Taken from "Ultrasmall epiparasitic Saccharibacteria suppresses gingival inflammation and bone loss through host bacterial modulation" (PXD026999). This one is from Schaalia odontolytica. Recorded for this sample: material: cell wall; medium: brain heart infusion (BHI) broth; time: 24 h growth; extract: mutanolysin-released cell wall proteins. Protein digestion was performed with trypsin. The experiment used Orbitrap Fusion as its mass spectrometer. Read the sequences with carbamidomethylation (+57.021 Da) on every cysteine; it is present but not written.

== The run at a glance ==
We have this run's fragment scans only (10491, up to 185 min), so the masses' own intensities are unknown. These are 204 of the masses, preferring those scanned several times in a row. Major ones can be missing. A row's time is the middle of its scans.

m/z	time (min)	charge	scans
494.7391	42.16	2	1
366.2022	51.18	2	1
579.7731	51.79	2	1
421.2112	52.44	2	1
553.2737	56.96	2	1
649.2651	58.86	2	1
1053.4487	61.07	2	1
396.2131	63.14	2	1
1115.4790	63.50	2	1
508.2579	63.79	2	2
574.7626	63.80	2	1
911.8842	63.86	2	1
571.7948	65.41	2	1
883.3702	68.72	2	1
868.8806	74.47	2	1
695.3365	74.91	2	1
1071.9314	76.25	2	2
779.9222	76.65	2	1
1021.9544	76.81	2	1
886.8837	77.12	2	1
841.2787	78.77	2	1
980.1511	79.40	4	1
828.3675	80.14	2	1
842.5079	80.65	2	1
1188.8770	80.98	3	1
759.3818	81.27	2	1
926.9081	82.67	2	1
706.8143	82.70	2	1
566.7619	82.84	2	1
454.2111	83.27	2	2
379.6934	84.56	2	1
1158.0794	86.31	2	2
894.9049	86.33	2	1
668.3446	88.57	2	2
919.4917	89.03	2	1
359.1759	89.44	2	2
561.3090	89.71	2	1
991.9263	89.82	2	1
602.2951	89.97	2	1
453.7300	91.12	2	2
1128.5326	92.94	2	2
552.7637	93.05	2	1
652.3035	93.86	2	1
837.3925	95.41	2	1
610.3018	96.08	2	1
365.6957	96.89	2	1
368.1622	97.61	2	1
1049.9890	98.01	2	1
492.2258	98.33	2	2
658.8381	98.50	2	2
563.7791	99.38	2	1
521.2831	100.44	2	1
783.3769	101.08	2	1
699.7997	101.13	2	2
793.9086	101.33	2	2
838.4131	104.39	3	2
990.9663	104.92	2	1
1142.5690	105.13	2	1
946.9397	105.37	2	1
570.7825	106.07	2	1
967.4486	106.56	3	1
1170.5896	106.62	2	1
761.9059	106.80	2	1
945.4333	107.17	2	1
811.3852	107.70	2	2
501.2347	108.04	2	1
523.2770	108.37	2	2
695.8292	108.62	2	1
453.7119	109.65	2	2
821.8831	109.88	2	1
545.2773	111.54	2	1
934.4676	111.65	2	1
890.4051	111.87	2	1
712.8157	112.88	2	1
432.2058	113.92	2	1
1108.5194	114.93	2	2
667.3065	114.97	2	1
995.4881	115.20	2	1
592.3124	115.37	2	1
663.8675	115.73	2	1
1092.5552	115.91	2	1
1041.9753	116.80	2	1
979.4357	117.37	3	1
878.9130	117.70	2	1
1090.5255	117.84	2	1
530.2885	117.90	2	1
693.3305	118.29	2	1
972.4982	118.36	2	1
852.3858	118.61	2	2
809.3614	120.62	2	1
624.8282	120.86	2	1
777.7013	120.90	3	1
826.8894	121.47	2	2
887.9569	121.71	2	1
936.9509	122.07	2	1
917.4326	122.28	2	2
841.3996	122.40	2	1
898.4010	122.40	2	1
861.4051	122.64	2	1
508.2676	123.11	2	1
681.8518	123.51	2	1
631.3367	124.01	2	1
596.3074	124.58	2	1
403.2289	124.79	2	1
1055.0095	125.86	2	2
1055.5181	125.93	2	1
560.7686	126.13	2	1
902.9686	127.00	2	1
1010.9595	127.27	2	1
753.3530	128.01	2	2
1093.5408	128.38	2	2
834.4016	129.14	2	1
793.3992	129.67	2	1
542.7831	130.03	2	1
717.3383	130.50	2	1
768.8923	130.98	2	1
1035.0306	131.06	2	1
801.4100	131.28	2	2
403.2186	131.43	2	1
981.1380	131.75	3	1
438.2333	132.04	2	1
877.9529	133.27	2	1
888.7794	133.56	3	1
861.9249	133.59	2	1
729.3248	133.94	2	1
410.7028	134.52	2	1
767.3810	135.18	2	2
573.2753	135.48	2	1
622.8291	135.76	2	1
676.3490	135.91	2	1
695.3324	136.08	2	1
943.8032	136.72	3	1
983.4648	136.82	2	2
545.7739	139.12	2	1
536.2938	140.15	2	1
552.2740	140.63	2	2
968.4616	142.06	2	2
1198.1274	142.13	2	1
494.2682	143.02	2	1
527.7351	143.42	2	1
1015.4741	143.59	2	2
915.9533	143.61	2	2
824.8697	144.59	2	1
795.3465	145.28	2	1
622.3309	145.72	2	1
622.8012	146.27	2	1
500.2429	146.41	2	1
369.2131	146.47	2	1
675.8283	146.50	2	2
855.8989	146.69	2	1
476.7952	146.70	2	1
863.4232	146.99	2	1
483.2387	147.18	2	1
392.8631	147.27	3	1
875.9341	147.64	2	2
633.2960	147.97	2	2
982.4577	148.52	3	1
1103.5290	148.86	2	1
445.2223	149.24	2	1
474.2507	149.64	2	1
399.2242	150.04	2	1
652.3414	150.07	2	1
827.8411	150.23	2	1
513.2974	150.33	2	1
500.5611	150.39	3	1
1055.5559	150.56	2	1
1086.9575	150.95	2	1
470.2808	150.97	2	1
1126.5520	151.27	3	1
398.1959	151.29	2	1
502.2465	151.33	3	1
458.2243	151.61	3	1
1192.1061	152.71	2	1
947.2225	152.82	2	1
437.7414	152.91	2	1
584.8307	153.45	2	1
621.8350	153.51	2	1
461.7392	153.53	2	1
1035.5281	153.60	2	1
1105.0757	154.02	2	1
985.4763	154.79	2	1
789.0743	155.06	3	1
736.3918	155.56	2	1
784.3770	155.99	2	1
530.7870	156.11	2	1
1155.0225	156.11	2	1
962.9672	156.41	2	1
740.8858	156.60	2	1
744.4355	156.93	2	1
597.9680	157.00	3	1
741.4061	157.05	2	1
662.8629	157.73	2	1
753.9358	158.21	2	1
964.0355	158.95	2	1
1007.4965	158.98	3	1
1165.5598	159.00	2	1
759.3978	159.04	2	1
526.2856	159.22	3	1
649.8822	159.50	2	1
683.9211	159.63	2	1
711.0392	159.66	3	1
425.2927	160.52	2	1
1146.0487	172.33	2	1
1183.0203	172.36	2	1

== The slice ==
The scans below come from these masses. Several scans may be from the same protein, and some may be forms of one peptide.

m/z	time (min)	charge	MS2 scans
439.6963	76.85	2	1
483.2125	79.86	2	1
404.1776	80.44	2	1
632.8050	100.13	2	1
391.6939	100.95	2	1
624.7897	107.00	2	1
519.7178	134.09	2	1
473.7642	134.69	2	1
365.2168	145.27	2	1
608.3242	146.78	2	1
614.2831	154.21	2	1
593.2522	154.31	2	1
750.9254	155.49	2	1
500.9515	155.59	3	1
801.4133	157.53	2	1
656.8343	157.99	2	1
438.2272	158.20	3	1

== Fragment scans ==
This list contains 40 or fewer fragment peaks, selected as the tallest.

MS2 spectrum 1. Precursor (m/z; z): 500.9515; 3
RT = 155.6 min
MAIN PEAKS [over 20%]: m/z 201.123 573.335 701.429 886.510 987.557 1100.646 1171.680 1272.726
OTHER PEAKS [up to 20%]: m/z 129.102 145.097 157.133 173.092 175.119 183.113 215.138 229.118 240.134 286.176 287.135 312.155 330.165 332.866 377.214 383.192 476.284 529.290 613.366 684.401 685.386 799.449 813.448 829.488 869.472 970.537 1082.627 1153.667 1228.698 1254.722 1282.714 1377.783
Assignment: DLTAITGQKPVTTR (confidence 99%)
Protein: Large ribosomal subunit protein uL5 (rplE, A0A2X0U0Z4)
Peak identities: internal TA-CO (145.10), internal TA (173.09), y1 (175.12), a2 (201.12), internal LT (215.14), b2 (229.12), internal LTA (286.18), internal TGQ (287.14), b3-H2O (312.16), b3 (330.17), y3 (377.21), b4-H2O (383.19), y4 (476.28), y5 (573.34), y6-NH3 (684.40), y6 (701.43), y7 (829.49), y8 (886.51), y9-NH3 (970.54), y9 (987.56), y10-H2O (1082.63), y10 (1100.65), y11-H2O (1153.67), y11 (1171.68), y12-H2O (1254.72), y12 (1272.73)

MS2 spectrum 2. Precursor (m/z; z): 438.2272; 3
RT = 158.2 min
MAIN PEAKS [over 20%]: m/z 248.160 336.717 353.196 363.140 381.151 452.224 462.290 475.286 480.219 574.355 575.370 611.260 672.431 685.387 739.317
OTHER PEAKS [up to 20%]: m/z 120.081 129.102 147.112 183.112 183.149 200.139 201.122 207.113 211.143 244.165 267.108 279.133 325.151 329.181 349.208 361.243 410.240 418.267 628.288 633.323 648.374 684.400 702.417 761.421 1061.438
Assignment: HENVMQVGGLTK (confidence 99%)
Protein: Large ribosomal subunit protein uL5 (rplE, A0A2X0U0Z4)
Peak identities: y1-H2O (129.10), y1 (147.11), y4-NH3^2 (201.12), y2 (248.16), b2 (267.11), internal GGLT (329.18), y3 (361.24), b3-H2O (363.14), b3 (381.15), y4 (418.27), a4 (452.22), y5 (475.29), b4 (480.22), y6 (574.36), b5 (611.26), y7-H2O (684.40), y7-NH3 (685.39), y7 (702.42), b6 (739.32)

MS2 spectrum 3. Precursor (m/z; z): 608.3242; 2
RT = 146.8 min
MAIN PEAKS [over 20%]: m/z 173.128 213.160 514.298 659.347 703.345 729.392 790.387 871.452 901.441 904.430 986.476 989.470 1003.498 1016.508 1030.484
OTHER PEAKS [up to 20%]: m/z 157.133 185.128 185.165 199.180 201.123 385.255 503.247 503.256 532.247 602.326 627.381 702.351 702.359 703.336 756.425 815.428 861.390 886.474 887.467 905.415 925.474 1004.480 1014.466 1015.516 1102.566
Assignment: IVVNMGVGEAAR (confidence 90%)
Protein: Large ribosomal subunit protein uL5 (rplE, A0A2X0U0Z4)
Peak identities: a2 (185.17), b2 (213.16), y5 (503.26), y6 (602.33), y7 (659.35), y8 (790.39), y9 (904.43), y10-NH3 (986.48), y10 (1003.50), y11 (1102.57)

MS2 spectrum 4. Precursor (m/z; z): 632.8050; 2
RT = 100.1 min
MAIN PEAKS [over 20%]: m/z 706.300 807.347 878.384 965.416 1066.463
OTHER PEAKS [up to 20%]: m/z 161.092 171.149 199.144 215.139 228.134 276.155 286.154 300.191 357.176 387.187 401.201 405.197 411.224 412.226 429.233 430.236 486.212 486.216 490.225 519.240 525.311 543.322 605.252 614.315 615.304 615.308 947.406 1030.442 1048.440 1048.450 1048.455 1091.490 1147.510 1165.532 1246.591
Assignment: VVTSATTDEEGR (confidence 99%)
Protein: Large ribosomal subunit protein uL5 (rplE, A0A2X0U0Z4)
Peak identities: a2 (171.15), b2 (199.14), b3 (300.19), y4 (490.23), y5 (605.25), y6 (706.30), y7 (807.35), y8 (878.38), y9-H2O (947.41), y9 (965.42), y10-H2O (1048.46), y10 (1066.46), y11 (1165.53)

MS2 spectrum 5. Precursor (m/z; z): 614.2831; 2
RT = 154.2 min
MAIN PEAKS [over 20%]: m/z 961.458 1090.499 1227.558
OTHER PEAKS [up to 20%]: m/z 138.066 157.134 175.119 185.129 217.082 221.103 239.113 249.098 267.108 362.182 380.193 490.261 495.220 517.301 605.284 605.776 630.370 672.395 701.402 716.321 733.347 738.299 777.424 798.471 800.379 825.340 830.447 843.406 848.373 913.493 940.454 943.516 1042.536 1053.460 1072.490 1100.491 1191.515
Assignment: HEIDQDSIDR (confidence 99%)
Protein: Large ribosomal subunit protein uL5 (rplE, A0A2X0U0Z4)
Peak identities: y1 (175.12), a2 (239.11), b2-H2O (249.10), b2 (267.11), b3-H2O (362.18), b3 (380.19), y4 (490.26), b4 (495.22), y5 (605.28), precursor-NH3^2 (605.78), y6-NH3 (716.32), y6 (733.35), b6 (738.30), b7 (825.34), y7 (848.37), y8 (961.46), y9-H2O (1072.49), y9 (1090.50), precursor (1227.56)

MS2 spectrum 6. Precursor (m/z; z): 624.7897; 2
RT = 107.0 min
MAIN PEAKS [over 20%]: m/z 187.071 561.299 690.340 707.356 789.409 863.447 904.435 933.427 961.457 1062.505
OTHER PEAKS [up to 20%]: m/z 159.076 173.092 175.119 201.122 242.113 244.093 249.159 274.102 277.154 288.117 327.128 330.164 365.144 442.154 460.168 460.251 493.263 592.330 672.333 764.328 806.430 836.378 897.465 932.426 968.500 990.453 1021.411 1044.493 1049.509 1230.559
Assignment: DATGDVETGVER (confidence 99%)
Protein: 4-hydroxy-tetrahydrodipicolinate synthase (dapA_1, A0A2X0VQE4)
Peak identities: a2 (159.08), internal AT (173.09), y1 (175.12), b2 (187.07), internal TGD (274.10), b3 (288.12), b4-H2O (327.13), internal VET (330.16), b5-H2O (442.15), b5 (460.17), y4 (460.25), y5 (561.30), y6-H2O (672.33), y6 (690.34), y7 (789.41), y8 (904.44), y9 (961.46), y10-H2O (1044.49), y10 (1062.51)

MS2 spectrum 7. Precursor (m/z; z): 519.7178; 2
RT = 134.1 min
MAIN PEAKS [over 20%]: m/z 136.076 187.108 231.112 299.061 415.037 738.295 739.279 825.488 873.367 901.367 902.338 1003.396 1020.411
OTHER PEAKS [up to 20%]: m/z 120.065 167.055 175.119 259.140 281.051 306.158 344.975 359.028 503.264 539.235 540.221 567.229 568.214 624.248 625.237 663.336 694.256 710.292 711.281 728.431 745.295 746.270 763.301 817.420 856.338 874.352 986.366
Assignment: QFDGHGNYT (confidence 80%)
Protein: Large ribosomal subunit protein uL5 (rplE, A0A2X0U0Z4), if the peptide is right
Peak identities: y1 (120.07), immonium Y (136.08), b5-H2O (567.23), b5-NH3 (568.21), b6-H2O (624.25), b6-NH3 (625.24), b7-H2O (738.30), b7-NH3 (739.28), y7-H2O (745.30), y7-NH3 (746.27), y7 (763.30), b8-H2O (901.37), b8-NH3 (902.34)

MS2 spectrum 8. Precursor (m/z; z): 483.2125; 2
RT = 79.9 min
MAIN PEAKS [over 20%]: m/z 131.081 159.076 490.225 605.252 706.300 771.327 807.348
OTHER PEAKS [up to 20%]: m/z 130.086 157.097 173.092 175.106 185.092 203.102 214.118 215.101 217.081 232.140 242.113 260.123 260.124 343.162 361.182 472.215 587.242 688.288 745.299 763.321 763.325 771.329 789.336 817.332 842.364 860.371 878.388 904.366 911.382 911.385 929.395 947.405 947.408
Relative to scan 4, the neutral mass is about 299.18 Da lighter. The peaks in common include scan 4's y4, y6, y7 and y8.
Assignment: SATTDEEGR (confidence 99%)
Protein: Large ribosomal subunit protein uL5 (rplE, A0A2X0U0Z4)
Peak identities: a2 (131.08), b2 (159.08), internal AT (173.09), internal TT-CO (175.11), internal TT-H2O (185.09), internal TT (203.10), internal TD (217.08), y2 (232.14), b3-H2O (242.11), b3 (260.12), b4-H2O (343.16), y3 (361.18), y4-H2O (472.22), y4 (490.23), y6-H2O (688.29), y6 (706.30), y7-H2O (789.34), y7 (807.35), y8-H2O (860.37), y8 (878.39)

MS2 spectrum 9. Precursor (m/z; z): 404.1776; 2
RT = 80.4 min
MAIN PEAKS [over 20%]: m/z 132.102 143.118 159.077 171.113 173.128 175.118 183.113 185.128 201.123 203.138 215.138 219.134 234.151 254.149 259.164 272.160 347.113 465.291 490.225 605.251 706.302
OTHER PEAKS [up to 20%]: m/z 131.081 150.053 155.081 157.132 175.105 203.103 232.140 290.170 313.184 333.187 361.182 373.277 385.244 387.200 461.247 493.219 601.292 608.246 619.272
Relative to scan 8, the neutral mass is about 158.07 Da lighter. Shared peaks include scan 8's y2, y3, y4 and y6.
Assignment: TTDEEGR (confidence 99%)
Protein: Large ribosomal subunit protein uL5 (rplE, A0A2X0U0Z4)
Peak identities: a2 (175.11), y1 (175.12), b2 (203.10), y2 (232.14), y3 (361.18), y4 (490.23), y5 (605.25), y6 (706.30)

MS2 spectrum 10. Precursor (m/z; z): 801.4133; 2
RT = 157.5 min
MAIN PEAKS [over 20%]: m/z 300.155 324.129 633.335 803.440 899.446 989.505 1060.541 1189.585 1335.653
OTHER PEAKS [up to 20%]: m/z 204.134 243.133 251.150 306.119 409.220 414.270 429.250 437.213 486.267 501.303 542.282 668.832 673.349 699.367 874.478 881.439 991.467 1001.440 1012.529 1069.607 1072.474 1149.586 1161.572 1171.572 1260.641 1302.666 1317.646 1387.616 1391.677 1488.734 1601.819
Assignment: LPMVGISDDEVSALR (confidence 90%)
Protein: 4-hydroxy-tetrahydrodipicolinate synthase (dapA_1, A0A2X0VQE4)
Peak identities: y4-NH3 (429.25), y9 (991.47), y11 (1161.57), y12 (1260.64), y13 (1391.68), y14 (1488.73), precursor (1601.82)

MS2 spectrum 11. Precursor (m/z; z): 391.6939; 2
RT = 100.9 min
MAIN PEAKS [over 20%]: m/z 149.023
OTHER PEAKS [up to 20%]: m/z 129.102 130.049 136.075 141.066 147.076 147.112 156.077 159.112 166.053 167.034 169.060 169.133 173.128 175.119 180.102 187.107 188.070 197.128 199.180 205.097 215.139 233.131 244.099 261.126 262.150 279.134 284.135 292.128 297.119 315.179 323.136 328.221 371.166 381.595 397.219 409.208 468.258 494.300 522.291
Assignment: EGQAIGAH (confidence 80%)
Protein: Large ribosomal subunit protein uL5 (rplE, A0A2X0U0Z4), if the peptide is right
Peak identities: y1 (156.08), b2-H2O (169.06), y3 (284.14), b3-H2O (297.12), y4 (397.22), y5 (468.26)

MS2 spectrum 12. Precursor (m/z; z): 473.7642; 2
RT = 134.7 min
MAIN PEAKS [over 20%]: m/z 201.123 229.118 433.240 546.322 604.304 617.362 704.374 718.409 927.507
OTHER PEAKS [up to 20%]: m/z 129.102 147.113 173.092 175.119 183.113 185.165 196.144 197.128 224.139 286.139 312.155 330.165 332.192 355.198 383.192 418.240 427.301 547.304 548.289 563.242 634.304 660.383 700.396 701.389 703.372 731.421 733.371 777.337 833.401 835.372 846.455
Relative to scan 1, the neutral mass is about 554.32 Da lighter. Shared peaks include that scan's b2 and b3. Moved by the same mass: that scan's y6 to 147.11 (y1 here), y8 to 332.19 (y3 here), y9 to 433.24 (y4 here), y10 to 546.32 (y5 here), y11 to 617.36 (y6 here).
Assignment: DLTAITGQK (confidence 99%)
Protein: Large ribosomal subunit protein uL5 (rplE, A0A2X0U0Z4)
Peak identities: y1-H2O (129.10), y1 (147.11), internal TA (173.09), a2 (201.12), b2 (229.12), b3-H2O (312.16), b3 (330.17), y3 (332.19), b4-H2O (383.19), y4 (433.24), y5 (546.32), y6 (617.36), y7-H2O (700.40), y7 (718.41)

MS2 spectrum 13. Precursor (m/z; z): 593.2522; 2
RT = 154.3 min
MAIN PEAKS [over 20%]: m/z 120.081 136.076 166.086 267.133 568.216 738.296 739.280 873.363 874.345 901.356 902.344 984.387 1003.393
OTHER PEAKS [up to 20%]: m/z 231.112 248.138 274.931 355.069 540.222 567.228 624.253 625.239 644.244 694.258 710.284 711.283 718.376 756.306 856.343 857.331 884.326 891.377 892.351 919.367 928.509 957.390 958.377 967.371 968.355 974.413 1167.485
Assignment: QFDGHGNYTF (confidence 85%)
Protein: Large ribosomal subunit protein uL5 (rplE, A0A2X0U0Z4)
Peak identities: immonium F (120.08), immonium Y (136.08), y1 (166.09), a2 (248.14), y2 (267.13), b5-H2O (567.23), b5-NH3 (568.22), b6-H2O (624.25), b6-NH3 (625.24), b7-H2O (738.30), b7-NH3 (739.28), b7 (756.31), a8 (891.38), y8-H2O (892.35), b8-H2O (901.36), b8-NH3 (902.34), b8 (919.37), b9-NH3 (1003.39)

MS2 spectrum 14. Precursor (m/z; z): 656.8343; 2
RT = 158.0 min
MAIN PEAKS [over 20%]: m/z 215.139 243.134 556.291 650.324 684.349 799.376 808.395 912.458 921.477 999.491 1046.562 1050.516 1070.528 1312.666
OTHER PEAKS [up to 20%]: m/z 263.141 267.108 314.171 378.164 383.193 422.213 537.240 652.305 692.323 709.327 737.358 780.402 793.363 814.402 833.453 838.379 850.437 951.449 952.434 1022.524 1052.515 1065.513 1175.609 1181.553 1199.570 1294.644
Assignment: HENVMQVGGLTK (confidence 90%)
Protein: Large ribosomal subunit protein uL5 (rplE, A0A2X0U0Z4)
Peak identities: b2 (267.11), y8 (833.45), b7 (838.38), b9 (952.43), y10 (1046.56), b10 (1065.51), y11 (1175.61), precursor (1312.67)

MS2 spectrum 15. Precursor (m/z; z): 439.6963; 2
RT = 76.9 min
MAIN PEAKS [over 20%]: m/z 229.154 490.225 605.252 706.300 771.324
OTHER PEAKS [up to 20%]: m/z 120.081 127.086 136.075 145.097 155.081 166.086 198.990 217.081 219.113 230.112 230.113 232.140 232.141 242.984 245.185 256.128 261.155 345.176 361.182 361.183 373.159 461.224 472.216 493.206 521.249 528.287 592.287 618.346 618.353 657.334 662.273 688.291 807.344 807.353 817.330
Against scan 9, this peptide measures about 71.04 Da heavier. Recurring here: scan 9's y2, y3, y4, y5 and y6.
Assignment: ATTDEEGR (confidence 99%)
Protein: Large ribosomal subunit protein uL5 (rplE, A0A2X0U0Z4)
Peak identities: a2 (145.10), b2-H2O (155.08), internal TD (217.08), y2 (232.14), b3-H2O (256.13), y3 (361.18), y4-H2O (472.22), y4 (490.23), y5 (605.25), y6-H2O (688.29), y6 (706.30), y7 (807.34)

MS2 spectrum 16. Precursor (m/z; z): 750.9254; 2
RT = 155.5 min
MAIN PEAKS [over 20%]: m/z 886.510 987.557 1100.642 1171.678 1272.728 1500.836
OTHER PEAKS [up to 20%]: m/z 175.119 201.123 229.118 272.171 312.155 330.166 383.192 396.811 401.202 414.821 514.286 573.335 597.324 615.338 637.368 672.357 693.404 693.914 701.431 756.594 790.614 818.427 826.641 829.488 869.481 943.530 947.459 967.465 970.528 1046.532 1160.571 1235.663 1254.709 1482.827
Same neutral mass as scan 1, at another charge and at about the same time. Recurring here: scan 1's y5, y6, y7, y8, y9, y10, y11 and y12.
Assignment: DLTAITGQKPVTTR (confidence 99%)
Protein: Large ribosomal subunit protein uL5 (rplE, A0A2X0U0Z4)
Peak identities: y1 (175.12), a2 (201.12), b2 (229.12), b3-H2O (312.16), b3 (330.17), b4-H2O (383.19), b4 (401.20), b5 (514.29), y5 (573.34), b6-H2O (597.32), b6 (615.34), b7 (672.36), y13^2 (693.40), y6 (701.43), y7 (829.49), y8-NH3 (869.48), y8 (886.51), y9-NH3 (970.53), y9 (987.56), y10 (1100.64), y11 (1171.68), y12-H2O (1254.71), y12 (1272.73), precursor (1500.84)

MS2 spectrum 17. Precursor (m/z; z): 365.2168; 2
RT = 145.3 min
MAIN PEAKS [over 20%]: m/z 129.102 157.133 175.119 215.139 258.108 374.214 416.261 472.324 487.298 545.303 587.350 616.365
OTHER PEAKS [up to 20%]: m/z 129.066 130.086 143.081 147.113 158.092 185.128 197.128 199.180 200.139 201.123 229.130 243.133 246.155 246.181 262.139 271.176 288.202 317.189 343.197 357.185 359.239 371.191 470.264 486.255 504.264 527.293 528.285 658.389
Assignment: ALEGALR (confidence 60%); else ALEGAIR (confidence 35%)
Leucine and isoleucine cannot be told apart here.
Protein: Large ribosomal subunit protein uL5 (rplE, A0A2X0U0Z4)
Peak identities (best match): internal GA (129.07), a2 (157.13), y1-NH3 (158.09), y1 (175.12), b2 (185.13), internal LE-CO (215.14), internal LE (243.13), internal EGA (258.11), y2-NH3 (271.18), y2 (288.20), a4 (343.20), y3 (359.24), b4 (371.19), y4 (416.26), y5-H2O (527.29), y5 (545.30), y6 (658.39)

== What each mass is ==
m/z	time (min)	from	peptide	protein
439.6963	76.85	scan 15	ATTDEEGR	rplE
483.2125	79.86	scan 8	SATTDEEGR	rplE
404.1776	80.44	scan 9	TTDEEGR	rplE
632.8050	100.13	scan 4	VVTSATTDEEGR	rplE
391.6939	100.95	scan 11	EGQAIGAH (uncertain)	rplE, if the peptide is right
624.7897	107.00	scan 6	DATGDVETGVER	4-hydroxy-tetrahydrodipicolinate synthase (A0A2X0VQE4)
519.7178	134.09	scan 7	QFDGHGNYT (uncertain)	rplE, if the peptide is right
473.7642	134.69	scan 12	DLTAITGQK	rplE
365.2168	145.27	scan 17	ALEGALR (I or L uncertain)	rplE
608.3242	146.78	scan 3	IVVNMGVGEAAR	rplE
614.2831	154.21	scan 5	HEIDQDSIDR	rplE
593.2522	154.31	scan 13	QFDGHGNYTF	rplE
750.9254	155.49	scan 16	DLTAITGQKPVTTR	rplE
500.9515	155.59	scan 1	DLTAITGQKPVTTR	rplE
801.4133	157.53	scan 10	LPMVGISDDEVSALR	4-hydroxy-tetrahydrodipicolinate synthase (A0A2X0VQE4)
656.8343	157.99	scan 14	HENVMQVGGLTK	rplE
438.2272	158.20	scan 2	HENVMQVGGLTK	rplE

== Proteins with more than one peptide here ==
- Scans 1, 2, 3, 4, 5, 8, 9, 12, 13, 14, 15, 16 and 17: 11 peptides of Large ribosomal subunit protein uL5 (rplE, A0A2X0U0Z4). These scans cover residues 23-46, 50-70, 122-131, 140-149 and 157-168 of its 181 residues. Scans 7 and 11 may belong here too.
- Scans 6 and 10: 2 peptides of 4-hydroxy-tetrahydrodipicolinate synthase (dapA_1, A0A2X0VQE4). These scans cover residues 172-183 and 278-292 of its 301 residues.